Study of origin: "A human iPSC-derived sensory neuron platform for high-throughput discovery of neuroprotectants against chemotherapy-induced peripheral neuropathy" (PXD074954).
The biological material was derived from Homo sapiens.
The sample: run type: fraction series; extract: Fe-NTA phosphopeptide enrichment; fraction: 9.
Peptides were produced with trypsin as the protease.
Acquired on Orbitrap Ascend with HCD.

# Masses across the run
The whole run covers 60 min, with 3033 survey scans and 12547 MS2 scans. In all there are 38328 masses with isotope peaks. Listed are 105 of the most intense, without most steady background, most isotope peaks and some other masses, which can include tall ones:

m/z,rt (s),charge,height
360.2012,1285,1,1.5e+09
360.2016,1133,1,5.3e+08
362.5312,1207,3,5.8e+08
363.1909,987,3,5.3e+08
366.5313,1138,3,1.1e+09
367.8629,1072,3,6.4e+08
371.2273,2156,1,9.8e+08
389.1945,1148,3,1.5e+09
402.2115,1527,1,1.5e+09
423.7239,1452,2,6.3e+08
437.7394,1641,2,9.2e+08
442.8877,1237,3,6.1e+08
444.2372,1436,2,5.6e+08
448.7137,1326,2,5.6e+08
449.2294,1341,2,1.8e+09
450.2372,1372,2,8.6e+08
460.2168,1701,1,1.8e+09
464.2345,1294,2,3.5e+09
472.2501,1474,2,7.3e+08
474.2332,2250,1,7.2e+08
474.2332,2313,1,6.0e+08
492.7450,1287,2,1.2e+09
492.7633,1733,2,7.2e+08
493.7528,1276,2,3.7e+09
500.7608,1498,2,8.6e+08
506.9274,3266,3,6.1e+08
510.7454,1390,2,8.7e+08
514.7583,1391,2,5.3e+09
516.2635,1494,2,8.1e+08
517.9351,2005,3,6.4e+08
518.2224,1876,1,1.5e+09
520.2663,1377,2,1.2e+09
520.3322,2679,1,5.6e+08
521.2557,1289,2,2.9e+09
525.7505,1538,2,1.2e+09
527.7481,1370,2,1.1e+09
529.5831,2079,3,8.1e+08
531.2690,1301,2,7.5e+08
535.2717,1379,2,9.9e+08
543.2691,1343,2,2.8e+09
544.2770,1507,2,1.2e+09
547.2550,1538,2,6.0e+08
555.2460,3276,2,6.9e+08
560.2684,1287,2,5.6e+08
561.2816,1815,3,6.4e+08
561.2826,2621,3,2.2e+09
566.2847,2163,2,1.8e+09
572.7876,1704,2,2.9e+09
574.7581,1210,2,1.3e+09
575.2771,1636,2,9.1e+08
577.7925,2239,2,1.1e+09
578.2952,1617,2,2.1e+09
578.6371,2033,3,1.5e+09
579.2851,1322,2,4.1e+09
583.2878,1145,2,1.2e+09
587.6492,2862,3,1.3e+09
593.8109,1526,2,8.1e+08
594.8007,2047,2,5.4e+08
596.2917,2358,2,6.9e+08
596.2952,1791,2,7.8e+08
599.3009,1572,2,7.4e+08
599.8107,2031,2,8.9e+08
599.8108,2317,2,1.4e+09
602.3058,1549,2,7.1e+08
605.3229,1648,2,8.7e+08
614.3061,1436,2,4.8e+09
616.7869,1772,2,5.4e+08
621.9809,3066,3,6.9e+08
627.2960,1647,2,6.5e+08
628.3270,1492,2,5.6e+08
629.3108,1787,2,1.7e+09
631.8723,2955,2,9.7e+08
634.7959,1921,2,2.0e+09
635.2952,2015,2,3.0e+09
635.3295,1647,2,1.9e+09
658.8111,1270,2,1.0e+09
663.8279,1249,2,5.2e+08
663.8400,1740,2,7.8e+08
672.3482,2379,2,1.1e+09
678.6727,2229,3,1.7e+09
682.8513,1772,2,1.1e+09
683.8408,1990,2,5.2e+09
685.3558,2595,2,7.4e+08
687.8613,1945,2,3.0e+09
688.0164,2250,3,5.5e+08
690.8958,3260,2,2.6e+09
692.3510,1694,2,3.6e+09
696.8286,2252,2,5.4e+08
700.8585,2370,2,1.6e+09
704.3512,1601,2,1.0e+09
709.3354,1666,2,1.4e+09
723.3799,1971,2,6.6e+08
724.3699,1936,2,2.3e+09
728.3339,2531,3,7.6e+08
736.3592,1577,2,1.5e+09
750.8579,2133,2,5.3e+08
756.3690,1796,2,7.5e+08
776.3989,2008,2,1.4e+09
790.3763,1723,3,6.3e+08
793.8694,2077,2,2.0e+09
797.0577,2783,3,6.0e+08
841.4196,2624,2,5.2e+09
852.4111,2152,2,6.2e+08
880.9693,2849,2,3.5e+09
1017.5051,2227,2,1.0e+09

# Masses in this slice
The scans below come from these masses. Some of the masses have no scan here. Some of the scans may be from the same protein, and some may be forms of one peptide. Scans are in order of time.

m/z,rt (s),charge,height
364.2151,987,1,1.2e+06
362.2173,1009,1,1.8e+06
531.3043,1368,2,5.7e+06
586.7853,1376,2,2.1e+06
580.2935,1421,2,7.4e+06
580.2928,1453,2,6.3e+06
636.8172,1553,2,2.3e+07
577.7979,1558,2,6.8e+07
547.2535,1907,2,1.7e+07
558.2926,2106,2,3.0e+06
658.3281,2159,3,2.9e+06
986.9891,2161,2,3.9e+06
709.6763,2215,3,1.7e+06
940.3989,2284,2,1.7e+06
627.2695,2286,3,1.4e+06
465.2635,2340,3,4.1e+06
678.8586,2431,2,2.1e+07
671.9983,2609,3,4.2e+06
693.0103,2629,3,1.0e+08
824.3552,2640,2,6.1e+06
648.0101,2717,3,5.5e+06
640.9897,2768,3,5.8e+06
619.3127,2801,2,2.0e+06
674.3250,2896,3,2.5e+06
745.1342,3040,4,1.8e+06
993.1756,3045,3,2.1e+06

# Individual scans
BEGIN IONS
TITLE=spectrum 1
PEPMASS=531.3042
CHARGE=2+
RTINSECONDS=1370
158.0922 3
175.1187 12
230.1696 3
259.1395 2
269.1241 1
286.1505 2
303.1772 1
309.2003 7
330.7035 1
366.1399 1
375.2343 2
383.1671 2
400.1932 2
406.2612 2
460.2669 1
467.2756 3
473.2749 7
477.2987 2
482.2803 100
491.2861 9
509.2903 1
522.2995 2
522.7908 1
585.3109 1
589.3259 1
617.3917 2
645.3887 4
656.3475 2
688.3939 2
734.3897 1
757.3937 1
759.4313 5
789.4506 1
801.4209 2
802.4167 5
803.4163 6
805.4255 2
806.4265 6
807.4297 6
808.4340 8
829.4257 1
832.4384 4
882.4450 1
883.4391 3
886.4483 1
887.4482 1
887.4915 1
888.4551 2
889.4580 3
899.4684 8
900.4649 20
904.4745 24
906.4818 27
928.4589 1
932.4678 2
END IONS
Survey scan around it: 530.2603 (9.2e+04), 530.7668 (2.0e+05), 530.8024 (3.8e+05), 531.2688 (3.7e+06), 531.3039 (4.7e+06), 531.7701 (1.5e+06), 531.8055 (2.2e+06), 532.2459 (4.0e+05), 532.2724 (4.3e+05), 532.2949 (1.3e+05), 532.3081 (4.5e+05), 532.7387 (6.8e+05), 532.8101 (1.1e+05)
Peak identities:
175.1187	y1 +R
303.1772	y2 +Q
585.3109	y5 +S(-h2o)VN
656.3475	y6 +A
406.2612	b1 +(tmtpro)-T
477.2987	b2 +A
645.3887	b4 +S(-h2o)V
759.4313	b5 +N
887.4915	b6 +Q
158.0922	y1-NH3
286.1505	y2-NH3
400.1932	y3-NH3
617.3917	a4
522.2995	precursor-H2O 2+
522.7908	precursor-NH3 2+
Best match: (tmtpro)-TAS(-h2o)VNQR (prob. 40%)

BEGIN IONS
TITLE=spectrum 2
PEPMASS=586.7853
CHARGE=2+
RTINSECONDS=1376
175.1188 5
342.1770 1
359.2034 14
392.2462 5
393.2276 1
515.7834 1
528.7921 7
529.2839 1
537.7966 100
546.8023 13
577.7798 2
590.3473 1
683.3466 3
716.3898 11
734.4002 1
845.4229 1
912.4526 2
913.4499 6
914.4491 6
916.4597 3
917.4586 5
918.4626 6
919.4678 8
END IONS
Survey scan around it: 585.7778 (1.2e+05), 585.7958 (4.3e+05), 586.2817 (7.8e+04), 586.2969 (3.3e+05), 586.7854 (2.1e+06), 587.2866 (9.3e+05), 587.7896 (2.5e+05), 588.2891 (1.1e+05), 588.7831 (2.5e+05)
Peak identities:
175.1188	y1 +R
359.2034	y3 +PS
392.2462	b1 +(tmtpro)-S
590.3473	b3 +PT
342.1770	y3-NH3
683.3466	y7-H3PO4
716.3898	b5-H3PO4
537.7966	precursor-H3PO4 2+
577.7798	precursor-H2O 2+
Best match: (tmtpro)-SPTGS(ph)PSR (prob. 90%); or (tmtpro)-SPTGSPS(ph)R (prob. 5%)

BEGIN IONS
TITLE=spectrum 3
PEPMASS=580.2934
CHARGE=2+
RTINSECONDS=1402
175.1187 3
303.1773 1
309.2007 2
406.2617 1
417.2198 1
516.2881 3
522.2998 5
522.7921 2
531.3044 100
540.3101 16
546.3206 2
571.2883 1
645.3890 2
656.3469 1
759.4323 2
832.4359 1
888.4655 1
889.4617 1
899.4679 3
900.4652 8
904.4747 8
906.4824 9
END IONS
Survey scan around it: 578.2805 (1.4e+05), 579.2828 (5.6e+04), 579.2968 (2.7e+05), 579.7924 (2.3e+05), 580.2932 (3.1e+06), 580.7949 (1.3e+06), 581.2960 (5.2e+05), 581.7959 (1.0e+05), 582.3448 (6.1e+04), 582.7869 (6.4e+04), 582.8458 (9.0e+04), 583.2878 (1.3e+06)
Peak identities:
175.1187	y1 +R
303.1773	y2 +Q
417.2198	y3 +N
516.2881	y4 +V
406.2617	b1 +(tmtpro)-T
656.3469	y6-H3PO4
546.3206	b3-H3PO4
645.3890	b4-H3PO4
759.4323	b5-H3PO4
531.3044	precursor-H3PO4 2+
571.2883	precursor-H2O 2+
Best match: (tmtpro)-TAS(ph)VNQR (prob. 98%)

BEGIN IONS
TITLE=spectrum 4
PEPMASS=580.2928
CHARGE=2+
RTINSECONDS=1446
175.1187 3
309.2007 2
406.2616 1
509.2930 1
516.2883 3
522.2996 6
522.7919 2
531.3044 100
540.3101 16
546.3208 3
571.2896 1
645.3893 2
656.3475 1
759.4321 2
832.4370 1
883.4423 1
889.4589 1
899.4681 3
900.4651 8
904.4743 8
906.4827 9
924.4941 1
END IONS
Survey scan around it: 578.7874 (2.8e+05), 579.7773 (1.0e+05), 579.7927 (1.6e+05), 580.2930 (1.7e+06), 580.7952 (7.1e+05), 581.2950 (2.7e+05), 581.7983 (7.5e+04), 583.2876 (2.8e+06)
Same precursor as scan 3. The peaks in common include that scan's b1, y1 and y4.
Peak identities:
175.1187	y1 +R
516.2883	y4 +VNQ
406.2616	b1 +(tmtpro)-T
656.3475	y6-H3PO4
546.3208	b3-H3PO4
645.3893	b4-H3PO4
759.4321	b5-H3PO4
531.3044	precursor-H3PO4 2+
571.2896	precursor-H2O 2+
Best match: (tmtpro)-TAS(ph)VNQR (prob. 98%)

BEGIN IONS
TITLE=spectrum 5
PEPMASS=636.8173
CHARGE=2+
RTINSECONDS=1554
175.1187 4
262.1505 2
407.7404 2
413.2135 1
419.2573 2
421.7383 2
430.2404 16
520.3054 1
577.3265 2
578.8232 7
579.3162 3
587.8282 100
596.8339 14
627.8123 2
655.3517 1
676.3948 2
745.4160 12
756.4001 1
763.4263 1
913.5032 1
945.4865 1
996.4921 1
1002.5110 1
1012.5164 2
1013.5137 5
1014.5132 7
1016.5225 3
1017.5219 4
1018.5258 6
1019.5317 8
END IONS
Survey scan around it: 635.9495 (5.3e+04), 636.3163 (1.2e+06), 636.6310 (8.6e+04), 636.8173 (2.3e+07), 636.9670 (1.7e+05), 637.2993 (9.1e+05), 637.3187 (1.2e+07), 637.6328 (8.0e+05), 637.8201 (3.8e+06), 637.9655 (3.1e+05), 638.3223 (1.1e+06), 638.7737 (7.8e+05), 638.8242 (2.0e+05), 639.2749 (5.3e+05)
Peak identities:
175.1187	y1 +R
262.1505	y2 +S
430.2404	y4 +PA
419.2573	b1 +(tmtpro)-N
520.3054	b2 +T
577.3265	b3 +G
676.3948	b4 +V
413.2135	y4-NH3
655.3517	y7-H3PO4
756.4001	y8-H3PO4
745.4160	b5-H3PO4
913.5032	b7-H3PO4
587.8282	precursor-H3PO4 2+
627.8123	precursor-H2O 2+
Best match: (tmtpro)-NTGVS(ph)PASR (prob. 99%)

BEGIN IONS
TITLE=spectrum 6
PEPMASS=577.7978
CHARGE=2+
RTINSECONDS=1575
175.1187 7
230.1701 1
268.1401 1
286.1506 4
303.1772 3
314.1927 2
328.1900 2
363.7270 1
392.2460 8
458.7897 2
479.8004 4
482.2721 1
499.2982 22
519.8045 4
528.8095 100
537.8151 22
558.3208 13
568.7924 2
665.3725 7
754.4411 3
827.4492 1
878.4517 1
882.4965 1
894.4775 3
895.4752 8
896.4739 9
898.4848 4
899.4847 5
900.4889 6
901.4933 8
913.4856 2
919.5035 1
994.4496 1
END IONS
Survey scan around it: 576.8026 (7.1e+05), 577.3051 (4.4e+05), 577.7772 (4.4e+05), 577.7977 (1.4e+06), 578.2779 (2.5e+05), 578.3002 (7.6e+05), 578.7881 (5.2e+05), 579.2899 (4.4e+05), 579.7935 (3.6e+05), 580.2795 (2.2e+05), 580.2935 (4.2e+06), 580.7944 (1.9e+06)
Peak identities:
175.1187	y1 +R
303.1772	y2 +Q
499.2982	y4 +PV
392.2460	b1 +(tmtpro)-S
286.1506	y2-NH3
482.2721	y4-NH3
665.3725	y6-H3PO4
558.3208	b3-H3PO4
754.4411	b5-H3PO4
882.4965	b6-H3PO4
528.8095	precursor-H3PO4 2+
568.7924	precursor-H2O 2+
Best match: (tmtpro)-SPS(ph)PVQR (prob. 99%)

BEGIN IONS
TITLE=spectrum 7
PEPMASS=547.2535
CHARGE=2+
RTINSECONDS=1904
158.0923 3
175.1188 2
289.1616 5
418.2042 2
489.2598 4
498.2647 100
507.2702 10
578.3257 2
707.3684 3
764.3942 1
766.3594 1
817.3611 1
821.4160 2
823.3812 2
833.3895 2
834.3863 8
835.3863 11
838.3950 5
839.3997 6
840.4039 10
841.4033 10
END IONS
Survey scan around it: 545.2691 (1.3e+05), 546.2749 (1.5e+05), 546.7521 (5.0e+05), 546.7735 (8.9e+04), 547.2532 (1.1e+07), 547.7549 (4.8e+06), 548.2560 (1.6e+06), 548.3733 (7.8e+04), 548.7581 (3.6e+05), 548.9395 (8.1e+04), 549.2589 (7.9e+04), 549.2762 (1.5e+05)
Peak identities:
175.1188	y1 +R
289.1616	y3 +GG
418.2042	y4 +E
158.0923	y1-NH3
578.3257	b3-H3PO4
707.3684	b4-H3PO4
764.3942	b5-H3PO4
821.4160	b6-H3PO4
498.2647	precursor-H3PO4 2+
Best match: (tmtpro)-GFS(ph)EGGR (prob. 99%)

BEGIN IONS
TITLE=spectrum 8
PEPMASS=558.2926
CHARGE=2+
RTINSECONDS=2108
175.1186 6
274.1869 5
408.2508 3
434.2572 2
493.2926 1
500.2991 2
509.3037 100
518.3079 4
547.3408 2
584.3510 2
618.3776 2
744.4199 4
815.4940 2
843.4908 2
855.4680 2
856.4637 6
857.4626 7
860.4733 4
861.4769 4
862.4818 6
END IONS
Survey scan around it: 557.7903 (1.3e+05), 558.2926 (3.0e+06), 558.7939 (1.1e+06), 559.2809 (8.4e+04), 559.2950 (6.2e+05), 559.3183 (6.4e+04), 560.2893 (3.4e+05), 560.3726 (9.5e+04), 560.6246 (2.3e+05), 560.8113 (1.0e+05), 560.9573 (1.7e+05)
Peak identities:
175.1186	y1 +R
274.1869	y2 +V
434.2572	b1 +(tmtpro)-E
547.3408	b2 +L
618.3776	b3 +A
584.3510	y6-H3PO4
744.4199	b5-H3PO4
843.4908	b6-H3PO4
509.3037	precursor-H3PO4 2+
Best match: (tmtpro)-ELAGS(ph)VR (prob. 99%)

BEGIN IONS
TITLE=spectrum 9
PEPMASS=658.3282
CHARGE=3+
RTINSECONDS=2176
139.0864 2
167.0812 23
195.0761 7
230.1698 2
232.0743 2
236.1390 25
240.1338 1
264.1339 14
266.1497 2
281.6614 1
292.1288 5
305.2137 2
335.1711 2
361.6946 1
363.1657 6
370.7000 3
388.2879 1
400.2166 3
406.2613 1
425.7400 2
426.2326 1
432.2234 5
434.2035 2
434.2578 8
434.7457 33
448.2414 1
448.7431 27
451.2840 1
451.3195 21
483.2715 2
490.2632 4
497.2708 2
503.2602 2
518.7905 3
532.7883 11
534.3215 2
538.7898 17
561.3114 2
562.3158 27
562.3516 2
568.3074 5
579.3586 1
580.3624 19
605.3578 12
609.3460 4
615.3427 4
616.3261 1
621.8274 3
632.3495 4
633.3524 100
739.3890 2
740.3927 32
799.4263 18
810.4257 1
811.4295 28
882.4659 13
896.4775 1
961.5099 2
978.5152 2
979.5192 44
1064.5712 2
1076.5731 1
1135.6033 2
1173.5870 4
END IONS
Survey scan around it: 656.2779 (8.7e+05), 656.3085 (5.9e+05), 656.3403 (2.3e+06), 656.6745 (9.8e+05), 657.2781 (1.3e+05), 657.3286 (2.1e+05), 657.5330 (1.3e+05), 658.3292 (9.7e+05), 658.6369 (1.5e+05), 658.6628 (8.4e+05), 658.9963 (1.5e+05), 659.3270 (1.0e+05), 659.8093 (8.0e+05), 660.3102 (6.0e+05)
Peak identities:
451.3195	y1 +K(tmtpro)
580.3624	y2 +E
740.3927	y3 +C(cam)
370.7000	y3 2+
811.4295	y4 +A
882.4659	y5 +A
979.5192	y6 +P
490.2632	y6 2+
1076.5731	y7 +P
538.7898	y7 2+
434.2578	b1 +(tmtpro)-E
562.3158	b2 +Q
633.3524	b3 +A
562.3516	y2-H2O
361.6946	y3-H2O 2+
961.5099	y6-H2O
621.8274	y9-H3PO4 2+
615.3427	b3-H2O
616.3261	b3-NH3
799.4263	b5-H3PO4
896.4775	b6-H3PO4
1064.5712	b8-H3PO4
1135.6033	b9-H3PO4
406.2613	a1
534.3215	a2
605.3578	a3
232.0743	AC(cam) internal
240.1338	PAA internal
266.1497	PPA internal
305.2137	tag ion
Best match: (tmtpro)-EQAPS(ph)PPAAC(cam)EK(tmtpro) (prob. 99%)

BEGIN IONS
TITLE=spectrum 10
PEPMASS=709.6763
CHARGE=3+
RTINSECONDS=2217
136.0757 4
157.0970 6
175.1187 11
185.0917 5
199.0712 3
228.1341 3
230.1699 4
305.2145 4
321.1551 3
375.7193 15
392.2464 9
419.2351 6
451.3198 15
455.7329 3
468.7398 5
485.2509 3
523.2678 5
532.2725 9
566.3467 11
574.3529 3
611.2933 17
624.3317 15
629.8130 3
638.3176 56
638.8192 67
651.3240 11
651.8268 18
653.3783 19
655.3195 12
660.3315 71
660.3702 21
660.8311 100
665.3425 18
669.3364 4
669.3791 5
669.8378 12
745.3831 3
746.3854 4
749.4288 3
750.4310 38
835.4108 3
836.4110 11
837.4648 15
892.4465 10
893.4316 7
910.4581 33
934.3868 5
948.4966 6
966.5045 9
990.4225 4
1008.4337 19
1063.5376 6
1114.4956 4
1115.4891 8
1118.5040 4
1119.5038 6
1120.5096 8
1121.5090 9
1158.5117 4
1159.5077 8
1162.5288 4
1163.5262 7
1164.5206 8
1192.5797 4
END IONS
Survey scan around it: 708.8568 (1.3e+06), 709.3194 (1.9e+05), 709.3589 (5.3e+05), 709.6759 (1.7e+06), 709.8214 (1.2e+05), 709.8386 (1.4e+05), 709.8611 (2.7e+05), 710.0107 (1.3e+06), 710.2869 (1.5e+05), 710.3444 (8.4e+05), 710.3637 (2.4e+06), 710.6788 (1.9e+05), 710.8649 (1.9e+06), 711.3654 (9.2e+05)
Peak identities:
175.1187	y1 +R
523.2678	y11 2+
665.3425	b4
1120.5096	b9-H2O
305.2145	tag ion
1121.5090	b9-H2O M+1
Best match: (tmtpro)-GSDTEASEGAEGLGGTDLR selected as M+1 (prob. 30%)

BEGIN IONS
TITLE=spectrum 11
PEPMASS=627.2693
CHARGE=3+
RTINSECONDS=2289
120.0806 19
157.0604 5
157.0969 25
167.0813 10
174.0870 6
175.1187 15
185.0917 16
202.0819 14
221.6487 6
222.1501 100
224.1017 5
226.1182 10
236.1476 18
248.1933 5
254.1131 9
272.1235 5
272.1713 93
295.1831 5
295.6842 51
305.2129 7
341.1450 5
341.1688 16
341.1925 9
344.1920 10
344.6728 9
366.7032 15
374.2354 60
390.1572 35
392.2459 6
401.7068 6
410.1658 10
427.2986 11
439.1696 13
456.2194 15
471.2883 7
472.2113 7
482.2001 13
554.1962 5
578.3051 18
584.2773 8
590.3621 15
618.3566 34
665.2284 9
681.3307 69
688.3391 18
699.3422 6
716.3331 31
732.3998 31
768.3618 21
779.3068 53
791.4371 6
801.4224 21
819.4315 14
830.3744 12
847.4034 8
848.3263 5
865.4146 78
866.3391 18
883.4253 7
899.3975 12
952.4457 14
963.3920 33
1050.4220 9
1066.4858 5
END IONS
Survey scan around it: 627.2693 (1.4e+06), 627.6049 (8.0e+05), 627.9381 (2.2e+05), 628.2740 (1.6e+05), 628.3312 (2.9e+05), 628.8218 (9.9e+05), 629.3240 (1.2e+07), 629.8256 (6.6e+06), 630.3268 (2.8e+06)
Peak identities:
175.1187	y1 +R
272.1713	y2 +P
439.1696	y3 +S(ph)
554.1962	y4 +D
779.3068	y6 +PQ
390.1572	y6 2+
866.3391	y7 +S
963.3920	y8 +P
482.2001	y8 2+
1050.4220	y9 +S
472.2113	b1 +(tmtpro)-S(ph)
716.3331	b3 +PF
830.3744	b4 +N
341.1925	y3-H3PO4
456.2194	y4-H3PO4
584.2773	y5-H3PO4
665.2284	y5-NH3
681.3307	y6-H3PO4
341.1688	y6-H3PO4 2+
768.3618	y7-H3PO4
848.3263	y7-H2O
865.4146	y8-H3PO4
952.4457	y9-H3PO4
1066.4858	y10-H3PO4
471.2883	b2-H3PO4
618.3566	b3-H3PO4
732.3998	b4-H3PO4
819.4315	b5-H3PO4
899.3975	b5-H2O
688.3391	a3
157.0969	SP-CO internal
167.0813	SP-H2O internal
174.0870	NS-CO internal
185.0917	SP internal
202.0819	NS internal
226.1182	PQ internal
254.1131	SPS-H2O internal
272.1235	SPS internal
341.1450	PQD internal
120.0806	F immonium
305.2129	tag ion
Best match: (tmtpro)-S(ph)PFNSPSPQDS(ph)PR (prob. 99%)

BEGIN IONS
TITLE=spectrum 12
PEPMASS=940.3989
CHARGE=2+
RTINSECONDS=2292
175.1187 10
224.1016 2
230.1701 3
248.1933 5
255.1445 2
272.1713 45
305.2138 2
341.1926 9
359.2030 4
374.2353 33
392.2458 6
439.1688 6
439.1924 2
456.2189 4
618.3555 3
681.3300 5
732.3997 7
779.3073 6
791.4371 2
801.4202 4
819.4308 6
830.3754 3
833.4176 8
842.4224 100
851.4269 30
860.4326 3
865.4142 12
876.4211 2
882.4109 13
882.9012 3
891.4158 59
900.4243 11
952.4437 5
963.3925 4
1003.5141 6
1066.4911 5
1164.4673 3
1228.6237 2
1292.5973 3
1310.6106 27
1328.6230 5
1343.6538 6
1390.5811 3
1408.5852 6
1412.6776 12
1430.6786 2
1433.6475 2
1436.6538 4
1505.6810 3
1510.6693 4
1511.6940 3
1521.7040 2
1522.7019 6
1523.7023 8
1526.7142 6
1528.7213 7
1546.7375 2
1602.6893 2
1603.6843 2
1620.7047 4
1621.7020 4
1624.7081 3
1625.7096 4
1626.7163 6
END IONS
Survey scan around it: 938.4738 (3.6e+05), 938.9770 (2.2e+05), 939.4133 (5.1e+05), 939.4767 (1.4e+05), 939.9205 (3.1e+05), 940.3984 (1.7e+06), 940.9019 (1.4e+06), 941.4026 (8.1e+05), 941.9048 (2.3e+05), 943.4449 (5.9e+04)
Same neutral mass as scan 11, at another charge and at about the same time. The peaks in common include scan 11's b4, y1, y2, y3, y6 and y8.
Peak identities:
175.1187	y1 +R
272.1713	y2 +P
439.1688	y3 +S(ph)
779.3073	y6 +PQD
963.3925	y8 +PS
1164.4673	y10 +NS
1408.5852	y12 +PF
830.3754	b4
255.1445	y2-NH3
341.1926	y3-H3PO4
456.2189	y4-H3PO4
681.3300	y6-H3PO4
865.4142	y8-H3PO4
952.4437	y9-H3PO4
1066.4911	y10-H3PO4
1310.6106	y12-H3PO4
1390.5811	y12-H2O
618.3555	b3-H3PO4
732.3997	b4-H3PO4
819.4308	b5-H3PO4
1003.5141	b7-H3PO4
1228.6237	b9-H3PO4
1343.6538	b10-H3PO4
891.4158	precursor-H3PO4 2+
305.2138	tag ion
Best match: (tmtpro)-S(ph)PFNSPSPQDS(ph)PR (prob. 99%)

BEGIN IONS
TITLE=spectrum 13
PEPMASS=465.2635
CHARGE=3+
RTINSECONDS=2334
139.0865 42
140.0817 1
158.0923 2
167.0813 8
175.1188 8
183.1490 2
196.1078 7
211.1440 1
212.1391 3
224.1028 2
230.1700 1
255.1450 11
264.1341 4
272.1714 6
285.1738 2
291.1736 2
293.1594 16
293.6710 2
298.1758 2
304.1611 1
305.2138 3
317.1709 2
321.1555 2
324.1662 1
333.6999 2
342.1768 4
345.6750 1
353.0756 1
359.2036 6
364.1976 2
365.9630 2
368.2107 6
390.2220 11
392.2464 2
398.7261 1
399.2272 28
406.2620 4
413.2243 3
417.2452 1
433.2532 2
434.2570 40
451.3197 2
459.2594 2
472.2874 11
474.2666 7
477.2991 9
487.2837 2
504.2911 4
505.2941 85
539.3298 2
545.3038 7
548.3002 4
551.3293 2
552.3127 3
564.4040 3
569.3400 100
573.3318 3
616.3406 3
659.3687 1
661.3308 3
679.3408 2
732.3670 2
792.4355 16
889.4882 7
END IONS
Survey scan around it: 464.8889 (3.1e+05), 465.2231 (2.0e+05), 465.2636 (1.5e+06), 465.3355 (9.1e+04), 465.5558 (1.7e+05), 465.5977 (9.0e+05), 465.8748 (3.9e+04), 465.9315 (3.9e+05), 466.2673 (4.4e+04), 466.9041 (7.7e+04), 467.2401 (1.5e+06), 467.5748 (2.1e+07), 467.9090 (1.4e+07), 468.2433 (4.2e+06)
Peak identities:
175.1188	y1 +R
272.1714	y2 +P
359.2036	y3 +S
472.2874	y4 +L
569.3400	y5 +P
285.1738	y5 2+
333.6999	y6 2+ +P
368.2107	y7 2+ +S(-h2o)
792.4355	y8 +G
889.4882	y9 +P
434.2570	b1 +(tmtpro)-E
505.2941	b2 +A
659.3687	b4 +PG
158.0923	y1-NH3
255.1450	y2-NH3
342.1768	y3-NH3
551.3293	y5-H2O
552.3127	y5-NH3
487.2837	b2-H2O
406.2620	a1
477.2991	a2
459.2594	precursor-H2O 3+
139.0865	S(-h2o)P-CO internal
167.0813	S(-h2o)P internal
183.1490	PL-CO internal
211.1440	PL internal
224.1028	PGS(-h2o) internal
264.1341	S(-h2o)PP internal
298.1758	PLS internal
321.1555	PGS(-h2o)P internal
305.2138	tag ion
Best match: (tmtpro)-EAPGS(-h2o)PPLSPR (prob. 90%)

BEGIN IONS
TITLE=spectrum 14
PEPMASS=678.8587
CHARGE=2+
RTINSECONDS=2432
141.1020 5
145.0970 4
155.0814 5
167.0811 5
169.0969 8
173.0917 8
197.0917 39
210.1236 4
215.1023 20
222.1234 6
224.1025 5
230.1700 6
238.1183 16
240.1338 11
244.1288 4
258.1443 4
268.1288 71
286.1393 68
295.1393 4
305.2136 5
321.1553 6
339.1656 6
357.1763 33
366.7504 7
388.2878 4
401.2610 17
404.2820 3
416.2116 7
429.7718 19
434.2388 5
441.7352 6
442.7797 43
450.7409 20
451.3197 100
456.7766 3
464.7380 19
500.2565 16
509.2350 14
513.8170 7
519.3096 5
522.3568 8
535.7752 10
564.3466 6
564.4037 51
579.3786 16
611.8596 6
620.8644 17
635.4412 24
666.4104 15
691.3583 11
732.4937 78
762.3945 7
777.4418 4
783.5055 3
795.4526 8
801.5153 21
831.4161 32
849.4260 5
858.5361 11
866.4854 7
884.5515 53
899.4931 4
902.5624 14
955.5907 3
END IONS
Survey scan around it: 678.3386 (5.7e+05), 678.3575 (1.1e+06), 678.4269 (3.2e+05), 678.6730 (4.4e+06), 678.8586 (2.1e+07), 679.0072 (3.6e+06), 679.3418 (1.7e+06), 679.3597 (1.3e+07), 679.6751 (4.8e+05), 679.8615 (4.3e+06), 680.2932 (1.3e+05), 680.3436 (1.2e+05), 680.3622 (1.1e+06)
Peak identities:
451.3197	y1 +K(tmtpro)
564.4037	y2 +L
635.4412	y3 +A
732.4937	y4 +P
899.4931	y5 +S(ph)
215.1023	b2 +(ac)-AT
286.1393	b3 +A
357.1763	b4 +A
801.5153	y5-H3PO4
401.2610	y5-H3PO4 2+
441.7352	y5-NH3 2+
902.5624	y6-H3PO4
197.0917	b2-H2O
268.1288	b3-H2O
339.1656	b4-H2O
258.1443	a3
141.1020	PA-CO internal
145.0970	TA-CO internal
155.0814	TA-H2O internal
169.0969	PA internal
173.0917	TA internal
244.1288	TAA internal
305.2136	tag ion
Best match: (ac)-ATAATS(ph)PALK(tmtpro) (prob. 99%)

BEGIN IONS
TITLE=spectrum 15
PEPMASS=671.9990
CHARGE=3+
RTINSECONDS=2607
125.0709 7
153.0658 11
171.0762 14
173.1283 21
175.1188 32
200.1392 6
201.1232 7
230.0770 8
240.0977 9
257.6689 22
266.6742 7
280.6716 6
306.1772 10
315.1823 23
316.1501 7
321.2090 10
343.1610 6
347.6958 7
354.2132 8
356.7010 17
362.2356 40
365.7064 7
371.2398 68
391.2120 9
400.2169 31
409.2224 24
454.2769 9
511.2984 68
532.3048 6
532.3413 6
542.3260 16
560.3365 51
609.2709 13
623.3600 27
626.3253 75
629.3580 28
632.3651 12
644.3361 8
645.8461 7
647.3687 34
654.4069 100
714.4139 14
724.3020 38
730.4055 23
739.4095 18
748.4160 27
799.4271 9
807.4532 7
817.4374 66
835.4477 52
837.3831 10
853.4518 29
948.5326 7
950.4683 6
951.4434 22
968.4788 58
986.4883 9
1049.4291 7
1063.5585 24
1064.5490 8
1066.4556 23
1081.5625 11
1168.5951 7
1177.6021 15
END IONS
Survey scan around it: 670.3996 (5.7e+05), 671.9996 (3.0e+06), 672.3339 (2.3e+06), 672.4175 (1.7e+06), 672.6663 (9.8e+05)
Peak identities:
175.1188	y1 +R
371.2398	y3 +PV
609.2709	y5 +GT(ph)
724.3020	y6 +D
837.3831	y7 +I
1066.4556	y9 +DN
362.2356	b1 +(tmtpro)-G
560.3365	b3 +PT
647.3687	b4 +S
748.4160	b5 +T
835.4477	b6 +S
948.5326	b7 +I
1063.5585	b8 +D
1177.6021	b9 +N
354.2132	y3-NH3
454.2769	y4-H3PO4
511.2984	y5-H3PO4
626.3253	y6-H3PO4
739.4095	y7-H3PO4
853.4518	y8-H3PO4
968.4788	y9-H3PO4
1049.4291	y9-NH3
1081.5625	y10-H3PO4
1168.5951	y11-H3PO4
542.3260	b3-H2O
629.3580	b4-H2O
730.4055	b5-H2O
817.4374	b6-H2O
532.3413	a3
807.4532	a6
173.1283	SI-CO internal
201.1232	SI internal
230.0770	DN internal
316.1501	SID internal
343.1610	IDN internal
Best match: (tmtpro)-GPTSTSIDNIDGT(ph)PVR (prob. 99%)

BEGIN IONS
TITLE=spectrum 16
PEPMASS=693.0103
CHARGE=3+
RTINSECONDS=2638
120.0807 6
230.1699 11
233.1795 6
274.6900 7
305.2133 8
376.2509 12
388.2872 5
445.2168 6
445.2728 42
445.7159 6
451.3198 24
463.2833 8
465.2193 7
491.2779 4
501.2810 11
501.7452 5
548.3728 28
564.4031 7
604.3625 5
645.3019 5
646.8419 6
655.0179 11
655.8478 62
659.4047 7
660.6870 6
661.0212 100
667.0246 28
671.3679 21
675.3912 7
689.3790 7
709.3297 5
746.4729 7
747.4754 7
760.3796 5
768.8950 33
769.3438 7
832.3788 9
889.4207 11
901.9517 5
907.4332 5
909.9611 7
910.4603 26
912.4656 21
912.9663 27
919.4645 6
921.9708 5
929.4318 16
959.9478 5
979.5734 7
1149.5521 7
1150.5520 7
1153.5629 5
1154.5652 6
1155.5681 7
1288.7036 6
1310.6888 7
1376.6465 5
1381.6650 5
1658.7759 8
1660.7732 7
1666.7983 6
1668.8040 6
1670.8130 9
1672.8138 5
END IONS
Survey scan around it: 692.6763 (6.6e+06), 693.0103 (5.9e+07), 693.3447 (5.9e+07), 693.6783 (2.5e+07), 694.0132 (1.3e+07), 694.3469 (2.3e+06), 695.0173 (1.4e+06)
Peak identities:
451.3198	y1 +K(tmtpro)
548.3728	y2 +P
274.6900	y2 2+
746.4729	y4 +PT
376.2509	b1 +(tmtpro)-A
491.2779	b2 +D
760.3796	b5-H3PO4
889.4207	b6-H3PO4
463.2833	a2
305.2133	tag ion
Best match: (tmtpro)-ADEAS(ph)ELAC(cam)PTPK(tmtpro) (prob. 80%); or (tmtpro)-ADEASELAC(cam)PT(ph)PK(tmtpro) (prob. 10%)

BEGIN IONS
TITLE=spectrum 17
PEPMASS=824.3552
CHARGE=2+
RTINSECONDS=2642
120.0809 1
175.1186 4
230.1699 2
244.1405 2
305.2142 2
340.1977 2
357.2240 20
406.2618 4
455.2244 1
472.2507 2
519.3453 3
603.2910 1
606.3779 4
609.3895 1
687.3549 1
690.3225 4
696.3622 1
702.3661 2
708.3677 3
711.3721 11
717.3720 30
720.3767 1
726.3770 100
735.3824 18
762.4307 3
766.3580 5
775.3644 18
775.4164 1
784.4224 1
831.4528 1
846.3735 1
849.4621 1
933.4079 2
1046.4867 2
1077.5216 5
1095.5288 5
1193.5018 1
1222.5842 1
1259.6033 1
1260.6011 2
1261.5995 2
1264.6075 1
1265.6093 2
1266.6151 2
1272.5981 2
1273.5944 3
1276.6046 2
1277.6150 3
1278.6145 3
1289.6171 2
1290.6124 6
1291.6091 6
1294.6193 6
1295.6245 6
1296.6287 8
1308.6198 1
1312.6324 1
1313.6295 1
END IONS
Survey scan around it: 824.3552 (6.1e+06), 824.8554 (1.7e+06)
Peak identities:
175.1186	y1 +R
406.2618	b1 +(tmtpro)-T
519.3453	b2 +L
606.3779	b3 +S
1193.5018	b8
244.1405	y2-H3PO4
357.2240	y3-H3PO4
472.2507	y4-H3PO4
603.2910	y5-H3PO4
690.3225	y6-H3PO4
762.4307	b5-H3PO4
849.4621	b6-H3PO4
1095.5288	b8-H3PO4
775.3644	precursor-H3PO4 2+
305.2142	tag ion
Best match: (tmtpro)-TLSSS(ph)SMDLS(ph)R (prob. 50%); or (tmtpro)-TLSS(ph)SSMDLS(ph)R (prob. 50%)

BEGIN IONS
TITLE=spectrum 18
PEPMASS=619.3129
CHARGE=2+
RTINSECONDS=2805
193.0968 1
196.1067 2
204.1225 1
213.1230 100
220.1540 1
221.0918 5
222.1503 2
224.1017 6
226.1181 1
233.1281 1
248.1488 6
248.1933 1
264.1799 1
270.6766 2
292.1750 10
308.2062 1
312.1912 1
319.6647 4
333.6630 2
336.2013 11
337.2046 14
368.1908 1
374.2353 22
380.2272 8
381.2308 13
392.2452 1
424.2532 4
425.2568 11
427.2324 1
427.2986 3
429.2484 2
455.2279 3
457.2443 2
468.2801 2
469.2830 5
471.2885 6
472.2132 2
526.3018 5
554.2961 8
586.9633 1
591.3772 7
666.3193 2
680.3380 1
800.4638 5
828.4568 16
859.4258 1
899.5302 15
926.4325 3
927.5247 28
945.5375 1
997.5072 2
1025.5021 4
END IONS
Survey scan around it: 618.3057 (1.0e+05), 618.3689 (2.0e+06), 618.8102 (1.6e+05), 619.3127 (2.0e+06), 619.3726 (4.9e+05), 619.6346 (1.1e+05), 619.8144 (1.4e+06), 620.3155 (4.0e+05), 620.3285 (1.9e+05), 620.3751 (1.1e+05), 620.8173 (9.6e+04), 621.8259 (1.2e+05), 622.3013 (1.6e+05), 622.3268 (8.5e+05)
Peak identities:
213.1230	y2 +PP
312.1912	y3 +V
472.2132	b1 +(tmtpro)-S(ph)
666.3193	b3 +PP
926.4325	b5 +PY
1025.5021	b6 +V
457.2443	y4-H2O
471.2885	b2-H3PO4
828.4568	b5-H3PO4
927.5247	b6-H3PO4
997.5072	a6
455.2279	PPPY internal
554.2961	PPPYV internal
Best match: (tmtpro)-S(ph)PPPYVPP (prob. 99%)

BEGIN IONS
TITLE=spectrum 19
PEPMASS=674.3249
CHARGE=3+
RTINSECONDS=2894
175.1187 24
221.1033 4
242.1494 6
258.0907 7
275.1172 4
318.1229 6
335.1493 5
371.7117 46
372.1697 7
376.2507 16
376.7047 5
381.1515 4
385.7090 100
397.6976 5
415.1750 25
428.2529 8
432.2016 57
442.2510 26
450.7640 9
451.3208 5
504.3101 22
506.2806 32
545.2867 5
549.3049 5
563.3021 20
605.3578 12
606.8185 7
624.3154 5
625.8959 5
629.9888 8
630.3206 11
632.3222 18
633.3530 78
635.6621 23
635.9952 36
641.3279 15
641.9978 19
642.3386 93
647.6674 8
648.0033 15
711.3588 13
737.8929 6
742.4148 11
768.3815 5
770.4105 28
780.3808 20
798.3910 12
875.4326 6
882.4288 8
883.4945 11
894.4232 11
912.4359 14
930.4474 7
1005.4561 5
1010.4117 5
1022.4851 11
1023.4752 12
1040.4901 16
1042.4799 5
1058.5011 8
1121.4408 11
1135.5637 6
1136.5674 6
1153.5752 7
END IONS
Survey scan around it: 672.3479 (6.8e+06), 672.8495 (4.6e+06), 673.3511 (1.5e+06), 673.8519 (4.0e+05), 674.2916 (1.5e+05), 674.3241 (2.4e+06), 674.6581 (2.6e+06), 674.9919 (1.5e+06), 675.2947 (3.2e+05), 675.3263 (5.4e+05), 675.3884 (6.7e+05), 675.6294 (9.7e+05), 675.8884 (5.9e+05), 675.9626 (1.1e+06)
Peak identities:
175.1187	y1 +R
335.1493	y2 +C(cam)
432.2016	y3 +P
545.2867	y4 +L
642.3386	y5 +P
1010.4117	y8 +NSS(ph)
376.2507	b1 +(tmtpro)-A
504.3101	b2 +Q
633.3530	b3 +E
770.4105	b4 +H
385.7090	b4 2+
883.4945	b5 +L
442.2510	b5 2+
506.2806	b6 2+ +Q
563.3021	b7 2+ +N
606.8185	b8 2+ +S
318.1229	y2-NH3
415.1750	y3-NH3
711.3588	y6-H3PO4
798.3910	y7-H3PO4
912.4359	y8-H3PO4
1040.4901	y9-H3PO4
1121.4408	y9-NH3
1153.5752	y10-H3PO4
376.7047	b4-H2O 2+
641.3279	b9-H3PO4 2+
605.3578	a3
742.4148	a4
242.1494	LQ internal
258.0907	PC(cam) internal
Best match: (tmtpro)-AQEHLQNSS(ph)PLPC(cam)R (prob. 99%)

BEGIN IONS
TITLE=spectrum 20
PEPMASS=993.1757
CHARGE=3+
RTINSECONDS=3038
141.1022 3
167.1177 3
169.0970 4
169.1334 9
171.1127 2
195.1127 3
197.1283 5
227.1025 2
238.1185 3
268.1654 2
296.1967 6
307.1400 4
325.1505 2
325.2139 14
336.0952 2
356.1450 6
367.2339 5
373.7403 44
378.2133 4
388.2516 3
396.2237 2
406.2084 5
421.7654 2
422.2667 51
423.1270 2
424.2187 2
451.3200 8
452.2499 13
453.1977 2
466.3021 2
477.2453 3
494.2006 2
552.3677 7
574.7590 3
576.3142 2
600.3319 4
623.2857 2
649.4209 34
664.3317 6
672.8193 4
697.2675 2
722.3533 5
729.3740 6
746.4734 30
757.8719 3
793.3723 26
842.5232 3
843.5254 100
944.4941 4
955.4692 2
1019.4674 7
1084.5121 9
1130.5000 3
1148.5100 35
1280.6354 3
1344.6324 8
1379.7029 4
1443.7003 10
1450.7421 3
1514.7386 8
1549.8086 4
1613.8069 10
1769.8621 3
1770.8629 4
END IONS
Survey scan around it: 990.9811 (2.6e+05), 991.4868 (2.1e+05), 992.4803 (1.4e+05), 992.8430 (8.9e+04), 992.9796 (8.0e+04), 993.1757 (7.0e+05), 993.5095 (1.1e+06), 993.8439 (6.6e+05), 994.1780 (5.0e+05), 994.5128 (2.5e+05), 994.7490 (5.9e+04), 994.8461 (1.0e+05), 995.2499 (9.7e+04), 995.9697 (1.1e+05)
Peak identities:
451.3200	y1 +K(tmtpro)
552.3677	y2 +T
649.4209	y3 +P
325.2139	y3 2+
746.4734	y4 +P
373.7403	y4 2+
843.5254	y5 +P
422.2667	y5 2+
452.2499	b1 +(tmtpro)-M(ox)
664.3317	b3 +PD
793.3723	b4 +E
1019.4674	b6 +PE
1148.5100	b7 +E
1344.6324	b9 +PV
1443.7003	b10 +V
1514.7386	b11 +A
1613.8069	b12 +V
600.3319	b3-CH4SO
729.3740	b4-CH4SO
955.4692	b6-CH4SO
1084.5121	b7-CH4SO
1130.5000	b7-H2O
1280.6354	b9-CH4SO
1379.7029	b10-CH4SO
1450.7421	b11-CH4SO
1549.8086	b12-CH4SO
1769.8621	b14-H3PO4
141.1022	PA-CO internal
167.1177	PP-CO internal
169.0970	PA internal
169.1334	PV-CO internal
171.1127	VA internal
195.1127	PP internal
197.1283	PV internal
227.1025	EP internal
268.1654	PAV internal
296.1967	PVV internal
336.0952	S(ph)PA internal
356.1450	EPE internal
367.2339	PVVA internal
423.1270	SS(ph)PA internal
453.1977	PEEP internal
466.3021	PVVAV internal
697.2675	PDEPEE internal
1770.8629	b14-H3PO4 M+1
Best match: (tmtpro)-M(ox)PDEPEEPVVAVSS(ph)PAVPPPTK(tmtpro) (prob. 80%); or (tmtpro)-M(ox)PDEPEEPVVAVS(ph)SPAVPPPTK(tmtpro) (prob. 15%)

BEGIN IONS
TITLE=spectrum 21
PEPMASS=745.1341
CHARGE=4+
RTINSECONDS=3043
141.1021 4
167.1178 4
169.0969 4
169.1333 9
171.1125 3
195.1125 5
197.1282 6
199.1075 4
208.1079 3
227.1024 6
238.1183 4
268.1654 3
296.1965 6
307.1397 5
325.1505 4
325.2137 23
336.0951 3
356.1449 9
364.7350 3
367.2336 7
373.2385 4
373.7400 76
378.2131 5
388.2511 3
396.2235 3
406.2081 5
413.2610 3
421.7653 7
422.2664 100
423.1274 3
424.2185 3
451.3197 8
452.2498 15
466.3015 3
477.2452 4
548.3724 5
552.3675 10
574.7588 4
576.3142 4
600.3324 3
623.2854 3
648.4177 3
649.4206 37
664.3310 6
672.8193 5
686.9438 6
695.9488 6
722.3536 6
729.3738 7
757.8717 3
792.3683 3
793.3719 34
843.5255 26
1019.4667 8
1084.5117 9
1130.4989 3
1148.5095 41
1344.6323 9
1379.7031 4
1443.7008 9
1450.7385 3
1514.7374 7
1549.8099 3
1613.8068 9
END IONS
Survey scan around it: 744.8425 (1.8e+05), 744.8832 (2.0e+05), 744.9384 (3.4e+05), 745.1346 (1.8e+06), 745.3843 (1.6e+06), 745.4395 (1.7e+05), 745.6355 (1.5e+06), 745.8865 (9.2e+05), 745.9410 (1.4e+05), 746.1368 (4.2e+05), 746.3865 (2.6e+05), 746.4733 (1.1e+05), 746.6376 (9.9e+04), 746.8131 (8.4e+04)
Peak identities:
451.3197	y1 +K(tmtpro)
552.3675	y2 +T
649.4206	y3 +P
325.2137	y3 2+
373.7400	y4 2+ +P
843.5255	y5 +P
422.2664	y5 2+
452.2498	b1 +(tmtpro)-M(ox)
664.3310	b3 +PD
793.3719	b4 +E
1019.4667	b6 +PE
1148.5095	b7 +E
1344.6323	b9 +PV
1443.7008	b10 +V
1514.7374	b11 +A
1613.8068	b12 +V
364.7350	y4-H2O 2+
413.2610	y5-H2O 2+
600.3324	b3-CH4SO
729.3738	b4-CH4SO
1084.5117	b7-CH4SO
1130.4989	b7-H2O
1379.7031	b10-CH4SO
1450.7385	b11-CH4SO
1549.8099	b12-CH4SO
141.1021	PA-CO internal
167.1178	PP-CO internal
169.0969	PA internal
169.1333	PV-CO internal
171.1125	VA internal
195.1125	PP internal
197.1282	PV internal
199.1075	PT internal
227.1024	EP internal
268.1654	PAV internal
296.1965	PVV internal
336.0951	S(ph)PA internal
356.1449	EPE internal
367.2336	PVVA internal
423.1274	SS(ph)PA internal
466.3015	PVVAV internal
Best match: (tmtpro)-M(ox)PDEPEEPVVAVSS(ph)PAVPPPTK(tmtpro) (prob. 85%); or (tmtpro)-M(ox)PDEPEEPVVAVS(ph)SPAVPPPTK(tmtpro) (prob. 15%)

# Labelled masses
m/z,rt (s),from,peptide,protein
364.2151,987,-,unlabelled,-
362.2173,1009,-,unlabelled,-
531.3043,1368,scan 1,(tmtpro)-TAS(-h2o)VNQR (only a guess),"ABI2, if the peptide is right"
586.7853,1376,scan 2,(tmtpro)-SPTGS(ph)PSR (site uncertain),BCL9L
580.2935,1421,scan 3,(tmtpro)-TAS(ph)VNQR,ABI2
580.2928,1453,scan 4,(tmtpro)-TAS(ph)VNQR,ABI2
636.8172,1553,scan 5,(tmtpro)-NTGVS(ph)PASR,RPRD2
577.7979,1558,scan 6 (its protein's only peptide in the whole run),(tmtpro)-SPS(ph)PVQR,HELZ (rests on one peptide)
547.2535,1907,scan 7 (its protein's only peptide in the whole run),(tmtpro)-GFS(ph)EGGR,ARLN (rests on one peptide)
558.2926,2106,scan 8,(tmtpro)-ELAGS(ph)VR,TEX2
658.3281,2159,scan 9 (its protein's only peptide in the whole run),(tmtpro)-EQAPS(ph)PPAAC(cam)EK(tmtpro),CEP164 (rests on one peptide)
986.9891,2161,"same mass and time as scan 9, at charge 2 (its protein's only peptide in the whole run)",(tmtpro)-EQAPS(ph)PPAAC(cam)EK(tmtpro),CEP164 (rests on one peptide)
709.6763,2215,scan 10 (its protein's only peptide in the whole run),(tmtpro)-GSDTEASEGAEGLGGTDLR selected as M+1 (only a guess),"VWA5B2, if the peptide is right (rests on one peptide)"
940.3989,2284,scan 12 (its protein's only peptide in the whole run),(tmtpro)-S(ph)PFNSPSPQDS(ph)PR,NFIC (rests on one peptide)
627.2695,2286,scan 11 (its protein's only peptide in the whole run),(tmtpro)-S(ph)PFNSPSPQDS(ph)PR,NFIC (rests on one peptide)
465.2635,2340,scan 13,(tmtpro)-EAPGS(-h2o)PPLSPR,BCL9L
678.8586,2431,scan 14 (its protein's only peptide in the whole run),(ac)-ATAATS(ph)PALK(tmtpro),COG1 (rests on one peptide)
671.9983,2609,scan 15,(tmtpro)-GPTSTSIDNIDGT(ph)PVR,RPRD2
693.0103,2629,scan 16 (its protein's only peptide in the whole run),(tmtpro)-ADEAS(ph)ELAC(cam)PTPK(tmtpro) (site uncertain),FASN (rests on one peptide)
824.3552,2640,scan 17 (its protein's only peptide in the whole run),(tmtpro)-TLSSS(ph)SMDLS(ph)R (site uncertain),KLC2 (rests on one peptide)
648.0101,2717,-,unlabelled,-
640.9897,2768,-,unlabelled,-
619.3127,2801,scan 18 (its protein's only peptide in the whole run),(tmtpro)-S(ph)PPPYVPP,DAG1 (rests on one peptide)
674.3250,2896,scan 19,(tmtpro)-AQEHLQNSS(ph)PLPC(cam)R,FAM161A
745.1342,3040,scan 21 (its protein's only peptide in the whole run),(tmtpro)-M(ox)PDEPEEPVVAVSS(ph)PAVPPPTK(tmtpro) (site uncertain),BRD4 (rests on one peptide)
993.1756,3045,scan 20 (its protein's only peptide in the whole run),(tmtpro)-M(ox)PDEPEEPVVAVSS(ph)PAVPPPTK(tmtpro) (site uncertain),BRD4 (rests on one peptide)

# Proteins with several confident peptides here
- Scans 2 and 13: 2 peptides of B-cell CLL/lymphoma 9-like protein (BCL9L, Q86UU0). These scans cover residues 17-27 and 987-994 of its 1499 residues.
- Scans 5 and 15: 2 peptides of Regulation of nuclear pre-mRNA domain-containing protein 2 (RPRD2, Q5VT52). These scans cover residues 469-477 and 711-726 of its 1461 residues.